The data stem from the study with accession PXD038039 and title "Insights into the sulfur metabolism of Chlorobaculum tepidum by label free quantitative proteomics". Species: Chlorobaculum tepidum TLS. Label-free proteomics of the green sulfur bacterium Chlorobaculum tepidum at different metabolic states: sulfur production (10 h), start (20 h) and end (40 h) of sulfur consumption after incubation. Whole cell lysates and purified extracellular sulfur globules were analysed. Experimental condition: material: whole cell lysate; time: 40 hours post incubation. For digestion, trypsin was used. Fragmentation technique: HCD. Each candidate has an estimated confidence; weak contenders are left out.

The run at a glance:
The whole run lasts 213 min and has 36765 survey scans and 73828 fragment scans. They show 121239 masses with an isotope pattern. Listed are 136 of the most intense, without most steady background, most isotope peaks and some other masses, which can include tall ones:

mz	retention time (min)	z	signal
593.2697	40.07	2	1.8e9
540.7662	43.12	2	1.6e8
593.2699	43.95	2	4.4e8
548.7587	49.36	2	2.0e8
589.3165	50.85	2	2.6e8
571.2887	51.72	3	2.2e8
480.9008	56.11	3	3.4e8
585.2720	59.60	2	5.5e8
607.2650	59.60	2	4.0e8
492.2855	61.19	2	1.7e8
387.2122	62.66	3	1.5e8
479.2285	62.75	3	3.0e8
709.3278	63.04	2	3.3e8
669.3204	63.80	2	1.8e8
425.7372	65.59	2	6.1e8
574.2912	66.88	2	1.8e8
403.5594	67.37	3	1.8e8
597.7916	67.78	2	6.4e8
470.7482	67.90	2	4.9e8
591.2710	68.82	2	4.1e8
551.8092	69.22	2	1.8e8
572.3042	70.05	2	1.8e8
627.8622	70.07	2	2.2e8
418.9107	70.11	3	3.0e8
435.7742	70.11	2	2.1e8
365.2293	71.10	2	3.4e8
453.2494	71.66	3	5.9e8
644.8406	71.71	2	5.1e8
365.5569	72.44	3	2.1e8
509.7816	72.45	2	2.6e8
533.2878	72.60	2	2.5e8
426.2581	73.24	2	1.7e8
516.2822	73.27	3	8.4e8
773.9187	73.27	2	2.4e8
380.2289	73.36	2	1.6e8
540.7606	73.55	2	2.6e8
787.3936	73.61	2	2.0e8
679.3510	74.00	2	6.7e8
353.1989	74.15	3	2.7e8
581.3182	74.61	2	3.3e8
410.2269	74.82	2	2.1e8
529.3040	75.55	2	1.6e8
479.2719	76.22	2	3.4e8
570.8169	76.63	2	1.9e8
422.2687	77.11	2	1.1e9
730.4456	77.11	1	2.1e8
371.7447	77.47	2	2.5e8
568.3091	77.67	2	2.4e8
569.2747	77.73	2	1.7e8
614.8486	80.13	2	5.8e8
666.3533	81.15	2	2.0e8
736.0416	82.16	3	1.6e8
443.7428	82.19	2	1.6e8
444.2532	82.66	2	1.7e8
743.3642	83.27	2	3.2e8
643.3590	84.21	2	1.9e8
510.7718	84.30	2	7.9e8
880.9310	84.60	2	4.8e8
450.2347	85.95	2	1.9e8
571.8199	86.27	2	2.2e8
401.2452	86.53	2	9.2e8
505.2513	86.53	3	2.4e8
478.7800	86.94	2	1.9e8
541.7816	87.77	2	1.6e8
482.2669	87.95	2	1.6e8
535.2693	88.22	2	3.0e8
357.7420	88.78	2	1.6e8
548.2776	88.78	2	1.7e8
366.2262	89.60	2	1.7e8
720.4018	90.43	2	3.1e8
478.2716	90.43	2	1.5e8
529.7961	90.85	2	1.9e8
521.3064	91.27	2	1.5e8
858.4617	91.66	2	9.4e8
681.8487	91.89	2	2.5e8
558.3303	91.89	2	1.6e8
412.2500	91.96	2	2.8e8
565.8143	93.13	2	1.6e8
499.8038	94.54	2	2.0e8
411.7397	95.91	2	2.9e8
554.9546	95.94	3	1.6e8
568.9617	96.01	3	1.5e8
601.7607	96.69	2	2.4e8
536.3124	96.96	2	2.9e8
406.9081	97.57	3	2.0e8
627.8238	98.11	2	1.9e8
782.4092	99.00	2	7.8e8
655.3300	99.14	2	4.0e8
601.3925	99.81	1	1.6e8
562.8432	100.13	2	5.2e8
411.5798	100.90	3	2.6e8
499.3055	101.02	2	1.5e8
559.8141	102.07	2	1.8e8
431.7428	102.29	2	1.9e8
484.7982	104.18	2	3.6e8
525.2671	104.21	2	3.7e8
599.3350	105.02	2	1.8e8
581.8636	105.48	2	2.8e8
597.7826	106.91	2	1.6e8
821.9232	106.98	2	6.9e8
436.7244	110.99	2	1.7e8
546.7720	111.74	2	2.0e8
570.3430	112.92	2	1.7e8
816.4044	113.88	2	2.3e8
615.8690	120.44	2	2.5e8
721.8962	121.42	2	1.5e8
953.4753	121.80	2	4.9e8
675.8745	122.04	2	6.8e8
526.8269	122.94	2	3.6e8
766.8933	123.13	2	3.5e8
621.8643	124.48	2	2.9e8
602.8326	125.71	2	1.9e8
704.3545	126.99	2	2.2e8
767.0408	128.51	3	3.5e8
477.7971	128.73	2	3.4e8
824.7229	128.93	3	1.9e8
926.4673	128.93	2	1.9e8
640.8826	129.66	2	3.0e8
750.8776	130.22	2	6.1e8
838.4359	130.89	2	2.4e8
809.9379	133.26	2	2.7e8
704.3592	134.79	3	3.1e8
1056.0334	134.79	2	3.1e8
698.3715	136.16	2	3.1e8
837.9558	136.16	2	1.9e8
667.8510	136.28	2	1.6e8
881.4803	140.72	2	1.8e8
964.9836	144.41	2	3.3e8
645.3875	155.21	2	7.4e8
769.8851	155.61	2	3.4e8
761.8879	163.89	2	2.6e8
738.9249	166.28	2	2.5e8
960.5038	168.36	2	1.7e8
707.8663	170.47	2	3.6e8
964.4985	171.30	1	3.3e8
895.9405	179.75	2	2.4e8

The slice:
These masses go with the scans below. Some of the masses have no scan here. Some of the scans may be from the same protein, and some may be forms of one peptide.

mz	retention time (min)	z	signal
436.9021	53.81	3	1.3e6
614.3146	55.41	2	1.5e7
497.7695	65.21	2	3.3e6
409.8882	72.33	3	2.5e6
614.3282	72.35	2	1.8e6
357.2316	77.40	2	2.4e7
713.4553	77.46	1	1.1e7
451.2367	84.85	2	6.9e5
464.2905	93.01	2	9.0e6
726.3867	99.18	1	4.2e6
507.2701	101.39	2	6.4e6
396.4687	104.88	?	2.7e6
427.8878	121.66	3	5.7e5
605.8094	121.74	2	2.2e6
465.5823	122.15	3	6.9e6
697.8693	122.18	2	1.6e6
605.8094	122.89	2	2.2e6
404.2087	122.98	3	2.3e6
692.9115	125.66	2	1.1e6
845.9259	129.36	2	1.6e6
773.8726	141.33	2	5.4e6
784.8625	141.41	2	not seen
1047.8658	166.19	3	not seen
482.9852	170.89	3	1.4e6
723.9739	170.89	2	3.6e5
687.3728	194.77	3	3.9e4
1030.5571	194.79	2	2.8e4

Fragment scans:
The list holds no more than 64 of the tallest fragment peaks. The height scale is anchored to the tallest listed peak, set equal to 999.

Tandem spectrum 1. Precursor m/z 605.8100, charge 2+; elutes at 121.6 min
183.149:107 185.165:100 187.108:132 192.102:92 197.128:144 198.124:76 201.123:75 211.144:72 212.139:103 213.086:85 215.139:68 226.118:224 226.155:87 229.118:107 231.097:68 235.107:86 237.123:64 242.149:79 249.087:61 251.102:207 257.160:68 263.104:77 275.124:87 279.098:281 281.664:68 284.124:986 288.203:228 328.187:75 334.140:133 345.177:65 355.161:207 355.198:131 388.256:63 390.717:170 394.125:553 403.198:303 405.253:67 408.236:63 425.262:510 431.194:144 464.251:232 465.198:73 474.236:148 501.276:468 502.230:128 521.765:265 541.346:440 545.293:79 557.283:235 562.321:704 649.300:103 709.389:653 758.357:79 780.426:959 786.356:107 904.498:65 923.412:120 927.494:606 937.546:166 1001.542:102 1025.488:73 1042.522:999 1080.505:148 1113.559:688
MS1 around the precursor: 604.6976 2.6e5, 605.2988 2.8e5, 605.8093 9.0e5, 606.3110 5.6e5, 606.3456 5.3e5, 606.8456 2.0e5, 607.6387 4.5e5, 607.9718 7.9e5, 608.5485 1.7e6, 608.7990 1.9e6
Candidate: PADFAFHHLR
Probability correct: 99%
Protein: NADPH-dependent FMN reductase-like domain-containing protein (CT1462, Q8KCF9)
Annotation: 235.11 internal-DF-CO; 263.10 internal-DF; 275.12 internal-HH; 284.12 b3; 288.20 y2; 334.14 internal-ADF; 355.20 y5²⁺; 390.72 y6²⁺; 403.20 a4; 408.24 y3-NH3; 425.26 y3; 431.19 b4; 464.25 y7²⁺; 474.24 a5; 502.23 b5; 521.77 y8²⁺; 545.29 y4-NH3; 557.28 y9²⁺; 562.32 y4; 649.30 b6; 709.39 y5; 758.36 a7; 780.43 y6; 786.36 b7; 923.41 b8; 927.49 y7; 1025.49 y8-NH3; 1042.52 y8; 1113.56 y9

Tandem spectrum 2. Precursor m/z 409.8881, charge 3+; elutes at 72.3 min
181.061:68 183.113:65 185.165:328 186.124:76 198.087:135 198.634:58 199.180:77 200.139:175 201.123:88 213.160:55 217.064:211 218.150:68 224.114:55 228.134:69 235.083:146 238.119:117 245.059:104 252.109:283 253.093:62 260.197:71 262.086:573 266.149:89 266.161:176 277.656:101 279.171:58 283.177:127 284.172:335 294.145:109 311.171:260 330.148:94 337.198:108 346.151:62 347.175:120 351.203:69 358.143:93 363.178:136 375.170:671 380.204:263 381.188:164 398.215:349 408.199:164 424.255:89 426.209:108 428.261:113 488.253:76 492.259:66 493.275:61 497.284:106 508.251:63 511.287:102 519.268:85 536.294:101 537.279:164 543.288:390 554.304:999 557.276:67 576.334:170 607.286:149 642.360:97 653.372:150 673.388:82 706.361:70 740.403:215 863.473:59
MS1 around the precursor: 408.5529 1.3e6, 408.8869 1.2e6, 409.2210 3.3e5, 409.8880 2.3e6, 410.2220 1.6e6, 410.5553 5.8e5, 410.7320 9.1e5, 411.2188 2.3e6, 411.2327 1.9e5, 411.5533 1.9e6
Candidate: M(ox)NIISVGVNHK
Probability correct: 99%
Protein: Glutamyl-tRNA reductase (hemA, Q93ST4)
Annotation: 183.11 internal-IS-H2O; 198.09 b2-CH4SO; 200.14 internal-NI-CO; 201.12 internal-IS; 224.11 internal-NH-CO; 228.13 internal-NI; 245.06 b2-NH3; 252.11 internal-NH; 262.09 b2; 266.16 y2-H2O; 277.66 y5²⁺; 284.17 y2; 311.17 b3-CH4SO; 347.18 a3; 358.14 b3-NH3; 375.17 b3; 380.20 y3-H2O; 381.19 y3-NH3; 398.22 y3; 408.20 internal-GVNH; 424.26 b4-CH4SO; 488.25 b4; 497.28 y4; 511.29 b5-CH4SO; 537.28 y5-NH3; 554.30 y5; 557.28 b5-H2O; 653.37 y6; 740.40 y7

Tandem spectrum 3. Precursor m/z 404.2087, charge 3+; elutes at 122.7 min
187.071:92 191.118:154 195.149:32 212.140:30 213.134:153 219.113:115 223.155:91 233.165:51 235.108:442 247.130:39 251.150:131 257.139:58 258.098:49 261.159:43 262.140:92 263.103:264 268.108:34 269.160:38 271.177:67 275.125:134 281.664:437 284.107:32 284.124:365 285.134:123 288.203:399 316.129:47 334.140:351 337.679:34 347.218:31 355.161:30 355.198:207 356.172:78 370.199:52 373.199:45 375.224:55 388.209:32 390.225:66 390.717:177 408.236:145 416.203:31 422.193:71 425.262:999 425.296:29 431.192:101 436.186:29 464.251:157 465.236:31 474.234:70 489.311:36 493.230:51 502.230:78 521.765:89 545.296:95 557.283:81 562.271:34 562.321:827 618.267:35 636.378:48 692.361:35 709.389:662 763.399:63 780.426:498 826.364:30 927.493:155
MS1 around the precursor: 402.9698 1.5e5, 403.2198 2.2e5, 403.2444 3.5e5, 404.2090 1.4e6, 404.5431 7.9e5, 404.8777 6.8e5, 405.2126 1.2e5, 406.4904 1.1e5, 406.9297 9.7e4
Same neutral mass as scan 1, at another charge. Recurring here: scan 1's y5, y5²⁺, y6, y6²⁺, y7, y7²⁺, y8²⁺ and y9²⁺.
Candidate: PADFAFHHLR
Probability correct: 99%
Protein: NADPH-dependent FMN reductase-like domain-containing protein (CT1462, Q8KCF9)
Annotation: 187.07 internal-AD; 191.12 internal-FA-CO; 213.13 y3²⁺; 219.11 internal-FA; 223.16 internal-HL-CO; 235.11 internal-DF-CO; 247.13 internal-HH-CO; 251.15 internal-HL; 257.14 internal-FH-CO; 263.10 internal-DF; 271.18 y2-NH3; 275.13 internal-HH; 281.66 y4²⁺; 284.12 b3; 285.13 internal-FH; 288.20 y2; 334.14 internal-ADF; 355.20 y5²⁺; 356.17 internal-AFH; 388.21 internal-HHL; 390.72 y6²⁺; 408.24 y3-NH3; 422.19 internal-FHH; 425.26 y3; 431.19 b4; 464.25 y7²⁺; 474.23 a5; 493.23 internal-AFHH; 502.23 b5; 521.77 y8²⁺; 545.30 y4-NH3; 557.28 y9²⁺; 562.32 y4; 692.36 y5-NH3; 709.39 y5; 763.40 y6-NH3; 780.43 y6; 927.49 y7

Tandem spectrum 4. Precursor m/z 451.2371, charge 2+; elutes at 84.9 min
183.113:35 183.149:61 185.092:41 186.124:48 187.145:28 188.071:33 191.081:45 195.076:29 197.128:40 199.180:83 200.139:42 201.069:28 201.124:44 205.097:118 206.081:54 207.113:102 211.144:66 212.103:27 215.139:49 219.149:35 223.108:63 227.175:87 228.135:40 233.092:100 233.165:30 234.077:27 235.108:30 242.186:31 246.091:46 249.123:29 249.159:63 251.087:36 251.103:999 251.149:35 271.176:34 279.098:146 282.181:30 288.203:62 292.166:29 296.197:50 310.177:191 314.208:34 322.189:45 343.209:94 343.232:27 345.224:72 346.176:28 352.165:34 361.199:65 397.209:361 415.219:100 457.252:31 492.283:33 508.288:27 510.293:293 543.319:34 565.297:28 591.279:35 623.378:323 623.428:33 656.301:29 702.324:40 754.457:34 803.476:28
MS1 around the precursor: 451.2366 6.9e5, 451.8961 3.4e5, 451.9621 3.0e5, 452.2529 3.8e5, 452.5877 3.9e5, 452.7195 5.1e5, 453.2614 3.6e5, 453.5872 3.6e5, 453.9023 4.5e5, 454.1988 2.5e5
Candidate: DYIISYK
Probability correct: 95%
Protein: Glutamyl-tRNA reductase (hemA, Q93ST4)
Annotation: 183.11 internal-IS-H2O; 199.18 internal-II-CO; 201.12 internal-IS; 227.18 internal-II; 251.10 a2; 279.10 b2; 292.17 y2-H2O; 296.20 internal-IIS-H2O; 310.18 y2; 314.21 internal-IIS; 397.21 y3; 492.28 y4-H2O; 510.29 y4; 623.38 y5

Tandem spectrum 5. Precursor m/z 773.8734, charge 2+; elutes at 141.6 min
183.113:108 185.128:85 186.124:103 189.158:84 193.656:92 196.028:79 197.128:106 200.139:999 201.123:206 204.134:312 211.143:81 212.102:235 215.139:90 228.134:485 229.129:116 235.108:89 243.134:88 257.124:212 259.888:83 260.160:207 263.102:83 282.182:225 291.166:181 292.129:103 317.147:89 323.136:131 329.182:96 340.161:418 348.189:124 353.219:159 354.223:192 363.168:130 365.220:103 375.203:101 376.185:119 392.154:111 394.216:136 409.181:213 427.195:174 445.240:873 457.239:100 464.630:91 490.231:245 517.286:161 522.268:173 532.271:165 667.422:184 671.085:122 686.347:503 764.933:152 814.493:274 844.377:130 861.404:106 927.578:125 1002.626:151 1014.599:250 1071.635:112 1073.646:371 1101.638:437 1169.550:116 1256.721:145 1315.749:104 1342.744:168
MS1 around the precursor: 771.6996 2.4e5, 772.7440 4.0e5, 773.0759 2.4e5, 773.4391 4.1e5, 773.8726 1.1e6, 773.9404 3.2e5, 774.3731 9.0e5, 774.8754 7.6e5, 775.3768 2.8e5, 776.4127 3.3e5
Candidate: NIFDLEEPNQSLQ
Probability correct: 90%
Protein: Glutamyl-tRNA reductase (hemA, Q93ST4)
Annotation: 200.14 a2; 228.13 b2; 243.13 y2-NH3; 260.16 y2; 329.18 y3-H2O; 340.16 internal-PNQ; 375.20 b3; 376.19 internal-IFD; 427.20 internal-PNQS; 457.24 y4-H2O; 490.23 b4; 686.35 y6; 844.38 b7-NH3; 861.40 b7

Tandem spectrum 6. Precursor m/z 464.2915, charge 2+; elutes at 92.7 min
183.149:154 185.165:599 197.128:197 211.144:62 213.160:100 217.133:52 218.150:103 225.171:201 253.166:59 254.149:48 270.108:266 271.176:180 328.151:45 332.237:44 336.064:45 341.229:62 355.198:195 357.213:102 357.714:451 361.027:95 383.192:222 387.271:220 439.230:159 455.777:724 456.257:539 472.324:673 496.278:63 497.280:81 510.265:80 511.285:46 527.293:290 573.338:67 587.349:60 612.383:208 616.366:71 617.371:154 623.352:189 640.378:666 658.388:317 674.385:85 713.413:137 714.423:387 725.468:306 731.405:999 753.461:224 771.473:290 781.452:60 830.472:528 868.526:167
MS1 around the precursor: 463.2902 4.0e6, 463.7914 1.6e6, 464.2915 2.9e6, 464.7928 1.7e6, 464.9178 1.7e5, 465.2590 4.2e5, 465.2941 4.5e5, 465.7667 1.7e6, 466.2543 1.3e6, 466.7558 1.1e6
Candidate: RLADALIR
Probability correct: 99%
Protein: NADPH-dependent FMN reductase-like domain-containing protein (CT1462, Q8KCF9)
Annotation: 253.17 b2-NH3; 271.18 y2-NH3; 341.23 b3; 439.23 b4-NH3; 455.78 parent-NH3²⁺; 456.26 b4; 472.32 y4; 510.27 b5-NH3; 527.29 b5; 587.35 y5; 612.38 a6; 623.35 b6-NH3; 640.38 b6; 658.39 y6; 725.47 a7; 753.46 b7; 771.47 y7

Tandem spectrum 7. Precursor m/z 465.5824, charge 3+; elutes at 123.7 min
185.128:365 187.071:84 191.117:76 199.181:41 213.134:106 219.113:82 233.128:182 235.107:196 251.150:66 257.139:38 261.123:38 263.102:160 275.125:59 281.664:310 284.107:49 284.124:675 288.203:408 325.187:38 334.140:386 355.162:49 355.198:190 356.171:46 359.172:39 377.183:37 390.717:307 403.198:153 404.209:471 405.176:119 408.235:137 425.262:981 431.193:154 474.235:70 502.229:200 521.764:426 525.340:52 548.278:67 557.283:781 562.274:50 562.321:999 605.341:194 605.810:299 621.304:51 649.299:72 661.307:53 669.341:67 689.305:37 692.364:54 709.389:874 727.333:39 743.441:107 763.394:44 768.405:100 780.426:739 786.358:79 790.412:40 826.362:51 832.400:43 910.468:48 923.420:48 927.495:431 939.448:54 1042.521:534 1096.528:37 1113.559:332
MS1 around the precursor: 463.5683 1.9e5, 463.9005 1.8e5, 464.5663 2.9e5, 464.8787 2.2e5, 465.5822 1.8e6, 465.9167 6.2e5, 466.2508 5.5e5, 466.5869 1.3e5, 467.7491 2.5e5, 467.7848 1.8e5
Compared with scan 1, this peptide measures about 184.12 Da heavier. Shared peaks include scan 1's y5²⁺, y6, y6²⁺, y7, y8, y8²⁺, y9 and y9²⁺.
Candidate: LAPADFAFHHLR
Probability correct: 99%
Protein: NADPH-dependent FMN reductase-like domain-containing protein (CT1462, Q8KCF9)
Annotation: 185.13 b2; 187.07 internal-AD; 191.12 internal-FA-CO; 213.13 y3²⁺; 219.11 internal-FA; 235.11 internal-DF-CO; 251.15 internal-HL; 263.10 internal-DF; 275.13 internal-HH; 281.66 y4²⁺; 284.12 internal-PAD; 288.20 y2; 334.14 internal-ADF; 355.16 internal-APAD; 355.20 y5²⁺; 356.17 internal-AFH; 390.72 y6²⁺; 404.21 y10³⁺; 405.18 internal-ADFA; 408.24 y3-NH3; 425.26 y3; 431.19 internal-PADF; 502.23 internal-PADFA; 521.76 y8²⁺; 548.28 y9-H2O²⁺; 557.28 y9²⁺; 562.32 y4; 605.81 y10²⁺; 649.30 internal-PADFAF; 692.36 y5-NH3; 709.39 y5; 763.39 y6-NH3; 780.43 y6; 910.47 y7-NH3; 927.50 y7; 1042.52 y8; 1096.53 y9-NH3; 1113.56 y9

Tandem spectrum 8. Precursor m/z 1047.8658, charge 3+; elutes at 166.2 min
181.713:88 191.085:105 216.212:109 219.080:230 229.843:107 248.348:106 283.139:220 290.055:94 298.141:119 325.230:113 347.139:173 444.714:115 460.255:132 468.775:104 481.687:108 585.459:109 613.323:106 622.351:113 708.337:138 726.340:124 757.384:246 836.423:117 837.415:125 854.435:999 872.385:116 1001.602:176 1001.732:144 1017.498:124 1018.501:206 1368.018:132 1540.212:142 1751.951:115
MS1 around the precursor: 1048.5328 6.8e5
Candidate: unidentified
A peptide near this m/z would explain some peaks: M(ox)AQFDYLINRPLTVQAFVYPPEAGQQK [z=3] - 219.08 b2; 347.14 b3; 460.26 y4; 757.38 y7; 854.44 y8; 1017.50 y9

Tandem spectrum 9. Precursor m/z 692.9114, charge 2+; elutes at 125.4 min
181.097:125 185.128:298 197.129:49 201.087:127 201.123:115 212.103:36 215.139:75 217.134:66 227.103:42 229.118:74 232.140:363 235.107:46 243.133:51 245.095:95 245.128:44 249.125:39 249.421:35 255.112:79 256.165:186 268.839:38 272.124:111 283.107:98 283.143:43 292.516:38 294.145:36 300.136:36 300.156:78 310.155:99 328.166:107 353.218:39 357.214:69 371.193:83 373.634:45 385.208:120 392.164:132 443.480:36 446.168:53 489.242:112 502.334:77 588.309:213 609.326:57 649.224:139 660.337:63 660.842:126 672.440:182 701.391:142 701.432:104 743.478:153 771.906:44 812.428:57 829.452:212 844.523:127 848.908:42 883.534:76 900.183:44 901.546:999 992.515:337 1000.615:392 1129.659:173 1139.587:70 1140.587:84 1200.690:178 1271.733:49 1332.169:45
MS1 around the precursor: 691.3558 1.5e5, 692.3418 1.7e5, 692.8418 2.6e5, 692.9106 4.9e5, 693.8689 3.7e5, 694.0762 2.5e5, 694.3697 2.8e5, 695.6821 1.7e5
Candidate: IAAEVGTAGILLTR
Probability correct: 99%
Protein: Glutamyl-tRNA reductase (hemA, Q93ST4)
Annotation: 185.13 b2; 197.13 internal-LT-H2O; 201.09 internal-AE; 201.12 internal-EV-CO; 215.14 internal-LT; 229.12 internal-EV; 256.17 b3; 272.12 internal-AAE; 300.16 internal-AEV; 357.21 a4; 371.19 internal-AAEV; 385.21 b4; 502.33 y4; 672.44 y6; 743.48 y7; 844.52 y8; 883.53 y9-H2O; 901.55 y9; 1000.62 y10; 1129.66 y11; 1200.69 y12; 1271.73 y13
Likely also present: M(ox)PFYQIVAADGR [z=2] - 232.14 y2; 245.10 b2; 392.16 b3; 489.24 y5; 588.31 y6; 701.39 y7; 829.45 y8; 992.52 y9; 1139.59 y10

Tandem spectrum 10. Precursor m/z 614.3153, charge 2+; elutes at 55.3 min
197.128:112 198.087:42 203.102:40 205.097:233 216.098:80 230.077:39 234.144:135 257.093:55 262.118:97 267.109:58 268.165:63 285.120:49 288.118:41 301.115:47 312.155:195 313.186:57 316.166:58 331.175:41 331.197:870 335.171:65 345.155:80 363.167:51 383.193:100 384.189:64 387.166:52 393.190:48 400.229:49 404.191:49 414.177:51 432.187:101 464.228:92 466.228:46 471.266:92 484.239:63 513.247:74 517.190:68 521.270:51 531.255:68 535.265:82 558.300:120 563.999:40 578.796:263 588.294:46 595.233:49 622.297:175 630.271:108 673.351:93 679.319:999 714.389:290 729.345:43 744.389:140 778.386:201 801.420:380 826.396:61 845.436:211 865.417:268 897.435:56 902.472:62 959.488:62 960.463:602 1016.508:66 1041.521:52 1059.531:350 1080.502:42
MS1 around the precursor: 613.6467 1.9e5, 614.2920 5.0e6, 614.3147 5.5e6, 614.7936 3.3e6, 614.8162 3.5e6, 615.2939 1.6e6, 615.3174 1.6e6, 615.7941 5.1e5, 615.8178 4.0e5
Candidate: APVDTADNIPSK
Probability correct: 99%
Protein: Glutamyl-tRNA reductase (hemA, Q93ST4)
Annotation: 234.14 y2; 268.17 b3; 288.12 internal-DTA; 301.12 internal-ADN; 312.16 internal-PVD; 313.19 y3-H2O; 331.20 y3; 383.19 b4; 466.23 b5-H2O; 484.24 b5; 578.80 y11²⁺; 673.35 y6; 744.39 y7; 845.44 y8; 897.44 b9; 960.46 y9; 1041.52 y10-H2O; 1059.53 y10
Likely also present: FGGTSVGSAAAM(ox)R [z=2] - 205.10 b2; 262.12 b3; 363.17 b4; 393.19 y3; 464.23 y4; 535.27 y5; 622.30 y6; 679.32 y7; 778.39 y8; 865.42 y9

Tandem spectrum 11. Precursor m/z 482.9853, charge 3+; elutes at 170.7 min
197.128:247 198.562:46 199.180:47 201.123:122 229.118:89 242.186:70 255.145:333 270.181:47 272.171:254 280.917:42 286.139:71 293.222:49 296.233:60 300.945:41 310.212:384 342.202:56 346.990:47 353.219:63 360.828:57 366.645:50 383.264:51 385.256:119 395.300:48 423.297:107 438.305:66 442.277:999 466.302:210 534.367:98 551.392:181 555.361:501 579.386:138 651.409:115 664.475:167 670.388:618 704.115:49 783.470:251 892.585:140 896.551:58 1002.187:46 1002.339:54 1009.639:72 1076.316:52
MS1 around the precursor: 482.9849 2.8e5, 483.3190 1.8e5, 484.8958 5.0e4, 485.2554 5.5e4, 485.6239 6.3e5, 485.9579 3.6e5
Candidate: LKPVIILDLGLPR
Probability correct: 99%
Protein: Glutamyl-tRNA reductase (hemA, Q93ST4)
Annotation: 197.13 internal-PV; 201.12 internal-LD-CO; 229.12 internal-LD; 242.19 b2; 255.15 y2-NH3; 272.17 y2; 286.14 internal-DLG; 310.21 internal-PVI; 342.20 internal-ILD; 385.26 y3; 423.30 internal-PVII; 438.31 b4; 442.28 y4; 534.37 b5-NH3; 551.39 b5; 555.36 y5; 579.39 b11-H2O²⁺; 651.41 internal-PVIILD; 664.48 b6; 670.39 y6; 783.47 y7; 892.59 b8; 896.55 y8; 1009.64 y9

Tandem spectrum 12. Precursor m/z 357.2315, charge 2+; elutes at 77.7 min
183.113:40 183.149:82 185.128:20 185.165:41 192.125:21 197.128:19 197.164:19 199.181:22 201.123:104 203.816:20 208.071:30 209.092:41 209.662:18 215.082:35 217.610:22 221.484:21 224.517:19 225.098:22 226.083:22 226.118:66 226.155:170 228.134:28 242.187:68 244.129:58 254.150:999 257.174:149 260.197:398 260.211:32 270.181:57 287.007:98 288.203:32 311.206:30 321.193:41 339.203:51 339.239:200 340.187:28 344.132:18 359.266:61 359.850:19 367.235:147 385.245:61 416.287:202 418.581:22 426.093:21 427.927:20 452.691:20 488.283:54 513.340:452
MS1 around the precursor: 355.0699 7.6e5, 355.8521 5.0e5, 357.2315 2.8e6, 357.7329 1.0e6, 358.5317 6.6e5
Candidate: SIPGVLK
Probability correct: 95%
Protein: NADPH-dependent FMN reductase-like domain-containing protein (CT1462, Q8KCF9)
Annotation: 183.11 b2-H2O; 201.12 b2; 242.19 y2-H2O; 254.15 internal-PGV; 257.17 y5²⁺; 260.20 y2; 270.18 a3; 359.27 y3; 367.24 internal-IPGV; 416.29 y4; 513.34 y5

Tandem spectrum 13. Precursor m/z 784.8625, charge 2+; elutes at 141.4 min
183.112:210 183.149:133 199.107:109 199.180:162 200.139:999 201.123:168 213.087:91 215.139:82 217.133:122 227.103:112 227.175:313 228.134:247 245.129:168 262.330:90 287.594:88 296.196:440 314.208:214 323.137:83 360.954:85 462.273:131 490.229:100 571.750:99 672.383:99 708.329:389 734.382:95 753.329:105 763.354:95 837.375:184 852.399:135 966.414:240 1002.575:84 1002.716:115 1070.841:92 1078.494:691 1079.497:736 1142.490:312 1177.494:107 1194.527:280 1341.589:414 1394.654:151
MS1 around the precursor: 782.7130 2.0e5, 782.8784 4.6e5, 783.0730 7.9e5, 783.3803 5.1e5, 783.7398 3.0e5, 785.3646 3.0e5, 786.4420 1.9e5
Candidate: NIFDLEEPNQSLQ plus a sodium ion in place of a proton (+21.982 Da), site not determined
Probability correct: 35%
Protein: Glutamyl-tRNA reductase (hemA, Q93ST4), if the peptide is right
Annotation: 200.14 a2; 228.13 b2; 490.23 b4; 837.38 y7; 966.41 y8; 1079.50 y9; 1177.49 y10-NH3; 1194.53 y10; 1341.59 y11

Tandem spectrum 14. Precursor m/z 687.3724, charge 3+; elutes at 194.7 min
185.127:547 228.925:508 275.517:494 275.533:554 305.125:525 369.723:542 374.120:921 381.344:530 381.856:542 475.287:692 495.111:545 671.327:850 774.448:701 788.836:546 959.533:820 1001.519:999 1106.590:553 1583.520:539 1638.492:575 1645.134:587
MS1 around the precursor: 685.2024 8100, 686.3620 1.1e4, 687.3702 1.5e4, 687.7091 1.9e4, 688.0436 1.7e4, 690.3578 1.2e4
Candidate: AIIDEELVAFGQWLNTLK
Probability correct: 90%
Protein: Glutamyl-tRNA reductase (hemA, Q93ST4)
Annotation: 185.13 b2; 374.12 internal-DEE; 475.29 y4; 671.33 b6; 774.45 y6; 959.53 y8; 1106.59 y9

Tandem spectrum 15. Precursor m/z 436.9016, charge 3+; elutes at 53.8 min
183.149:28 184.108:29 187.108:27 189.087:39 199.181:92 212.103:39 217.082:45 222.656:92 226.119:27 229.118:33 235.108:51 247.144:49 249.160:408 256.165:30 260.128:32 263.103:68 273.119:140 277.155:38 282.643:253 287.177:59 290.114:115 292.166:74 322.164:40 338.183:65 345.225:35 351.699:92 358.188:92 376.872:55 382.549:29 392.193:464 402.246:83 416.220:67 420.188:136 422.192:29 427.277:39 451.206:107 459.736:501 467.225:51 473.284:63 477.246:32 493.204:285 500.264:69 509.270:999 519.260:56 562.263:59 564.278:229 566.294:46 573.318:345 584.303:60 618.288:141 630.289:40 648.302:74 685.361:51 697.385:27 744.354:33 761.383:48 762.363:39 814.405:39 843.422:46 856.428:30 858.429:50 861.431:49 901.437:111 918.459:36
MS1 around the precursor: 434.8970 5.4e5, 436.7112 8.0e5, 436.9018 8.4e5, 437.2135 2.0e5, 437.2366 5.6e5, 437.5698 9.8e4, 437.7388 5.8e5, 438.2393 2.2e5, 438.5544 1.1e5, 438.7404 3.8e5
Candidate: YKVSEEELRR
Probability correct: 99%
Protein: Glutamyl-tRNA reductase (hemA, Q93ST4)
Annotation: 222.66 y3²⁺; 287.18 y4²⁺; 292.17 b2; 351.70 y5²⁺; 382.55 y9³⁺; 416.22 y6²⁺; 427.28 y3-NH3; 459.74 y7²⁺; 500.26 y8-H2O²⁺; 509.27 y8²⁺; 573.32 y9²⁺; 685.36 y5-NH3; 814.41 y6-NH3; 901.44 y7-NH3; 918.46 y7

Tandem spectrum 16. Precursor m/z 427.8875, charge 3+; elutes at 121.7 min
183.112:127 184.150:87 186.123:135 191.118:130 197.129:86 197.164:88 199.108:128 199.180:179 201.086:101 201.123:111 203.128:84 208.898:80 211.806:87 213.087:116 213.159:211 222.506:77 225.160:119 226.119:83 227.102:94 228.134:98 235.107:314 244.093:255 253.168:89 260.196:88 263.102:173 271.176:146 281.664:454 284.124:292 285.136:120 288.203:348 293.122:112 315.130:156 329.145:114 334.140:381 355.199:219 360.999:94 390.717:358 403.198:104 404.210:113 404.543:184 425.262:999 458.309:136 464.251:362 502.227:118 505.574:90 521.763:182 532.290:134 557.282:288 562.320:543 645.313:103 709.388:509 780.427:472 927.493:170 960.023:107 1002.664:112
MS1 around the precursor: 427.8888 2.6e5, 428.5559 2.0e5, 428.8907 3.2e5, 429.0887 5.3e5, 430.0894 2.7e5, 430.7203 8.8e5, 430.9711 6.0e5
Compared with scan 1, the neutral mass is about 71.04 Da heavier. Shared peaks include scan 1's y5, y5²⁺, y6, y6²⁺, y7, y7²⁺, y8²⁺ and y9²⁺. Shifted by that mass: that scan's b4 to 502.23 (b5 here).
Candidate: APADFAFHHLR
Probability correct: 99%
Protein: NADPH-dependent FMN reductase-like domain-containing protein (CT1462, Q8KCF9)
Annotation: 235.11 internal-DF-CO; 263.10 internal-DF; 271.18 y2-NH3; 281.66 y4²⁺; 284.12 internal-PAD; 285.14 internal-FH; 288.20 y2; 334.14 internal-ADF; 355.20 y5²⁺; 390.72 y6²⁺; 404.21 y10³⁺; 425.26 y3; 464.25 y7²⁺; 502.23 b5; 521.76 y8²⁺; 557.28 y9²⁺; 562.32 y4; 709.39 y5; 780.43 y6; 927.49 y7

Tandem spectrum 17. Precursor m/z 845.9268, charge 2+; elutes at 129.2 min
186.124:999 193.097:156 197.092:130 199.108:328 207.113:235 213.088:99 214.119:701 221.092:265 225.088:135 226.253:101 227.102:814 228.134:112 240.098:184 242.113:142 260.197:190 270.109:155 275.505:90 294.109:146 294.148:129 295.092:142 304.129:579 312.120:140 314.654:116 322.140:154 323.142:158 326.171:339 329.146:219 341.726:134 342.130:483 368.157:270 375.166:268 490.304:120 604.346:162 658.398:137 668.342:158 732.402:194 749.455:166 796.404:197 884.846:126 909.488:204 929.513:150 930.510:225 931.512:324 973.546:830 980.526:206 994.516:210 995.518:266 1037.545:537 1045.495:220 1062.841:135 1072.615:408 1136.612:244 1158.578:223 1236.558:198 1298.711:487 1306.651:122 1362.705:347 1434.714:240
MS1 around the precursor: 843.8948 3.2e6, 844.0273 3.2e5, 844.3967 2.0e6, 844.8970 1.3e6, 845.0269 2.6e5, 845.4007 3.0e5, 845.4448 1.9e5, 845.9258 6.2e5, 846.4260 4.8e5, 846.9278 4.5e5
Candidate: NVDPEVGALQNM(ox)FLK
Probability correct: 99%
Protein: Glutamyl-tRNA reductase (hemA, Q93ST4)
Annotation: 186.12 a2; 197.09 b2-NH3; 214.12 b2; 228.13 internal-VGA; 260.20 y2; 312.12 b3-NH3; 326.17 internal-PEV; 329.15 b3; 342.13 internal-DPE; 490.30 y4-CH4SO; 604.35 y5-CH4SO; 668.34 y5; 732.40 y6-CH4SO; 796.40 y6; 909.49 y7; 973.55 y9-CH4SO; 980.53 y8; 1037.55 y9; 1072.62 y10-CH4SO; 1136.61 y10; 1298.71 y12-CH4SO; 1362.71 y12

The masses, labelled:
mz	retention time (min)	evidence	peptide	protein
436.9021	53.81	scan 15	YKVSEEELRR	hemA
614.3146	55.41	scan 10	APVDTADNIPSK	hemA
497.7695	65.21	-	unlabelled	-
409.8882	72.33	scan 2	M(ox)NIISVGVNHK	hemA
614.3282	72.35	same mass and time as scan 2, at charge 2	M(ox)NIISVGVNHK	hemA
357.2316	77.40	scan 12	SIPGVLK	NADPH-dependent FMN reductase-like domain-containing protein (Q8KCF9)
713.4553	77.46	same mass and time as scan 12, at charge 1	SIPGVLK	NADPH-dependent FMN reductase-like domain-containing protein (Q8KCF9)
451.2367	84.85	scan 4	DYIISYK	hemA
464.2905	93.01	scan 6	RLADALIR	NADPH-dependent FMN reductase-like domain-containing protein (Q8KCF9)
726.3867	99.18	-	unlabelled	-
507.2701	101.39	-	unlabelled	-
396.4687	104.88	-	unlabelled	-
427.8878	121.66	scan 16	APADFAFHHLR	NADPH-dependent FMN reductase-like domain-containing protein (Q8KCF9)
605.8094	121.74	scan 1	PADFAFHHLR	NADPH-dependent FMN reductase-like domain-containing protein (Q8KCF9)
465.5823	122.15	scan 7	LAPADFAFHHLR	NADPH-dependent FMN reductase-like domain-containing protein (Q8KCF9)
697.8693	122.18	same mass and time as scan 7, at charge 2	LAPADFAFHHLR	NADPH-dependent FMN reductase-like domain-containing protein (Q8KCF9)
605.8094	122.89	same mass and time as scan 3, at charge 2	PADFAFHHLR	NADPH-dependent FMN reductase-like domain-containing protein (Q8KCF9)
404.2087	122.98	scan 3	PADFAFHHLR	NADPH-dependent FMN reductase-like domain-containing protein (Q8KCF9)
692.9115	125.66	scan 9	IAAEVGTAGILLTR	hemA
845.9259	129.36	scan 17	NVDPEVGALQNM(ox)FLK	hemA
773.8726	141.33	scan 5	NIFDLEEPNQSLQ	hemA
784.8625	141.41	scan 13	NIFDLEEPNQSLQ with a sodium ion in place of a proton (+21.982 Da); the site is not settled (only a guess)	hemA, if the peptide is right
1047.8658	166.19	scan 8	unlabelled	-
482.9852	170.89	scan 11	LKPVIILDLGLPR	hemA
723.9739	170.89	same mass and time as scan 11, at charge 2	LKPVIILDLGLPR	hemA
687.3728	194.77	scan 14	AIIDEELVAFGQWLNTLK	hemA
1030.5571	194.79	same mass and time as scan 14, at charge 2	AIIDEELVAFGQWLNTLK	hemA

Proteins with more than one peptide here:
- Scans 1, 3, 6, 7, 12 and 16: 5 peptides of NADPH-dependent FMN reductase-like domain-containing protein (CT1462, Q8KCF9). These scans cover residues 21-40 and 82-88 of its 187 residues.
- Scans 2, 4, 5, 9, 10, 11, 14, 15 and 17: 9 peptides of Glutamyl-tRNA reductase (hemA, Q93ST4). These scans cover residues 1-11, 71-77, 127-140, 272-299, 324-341, 366-375, 397-408 and 414-426 of its 426 residues. Scan 13 may belong here too.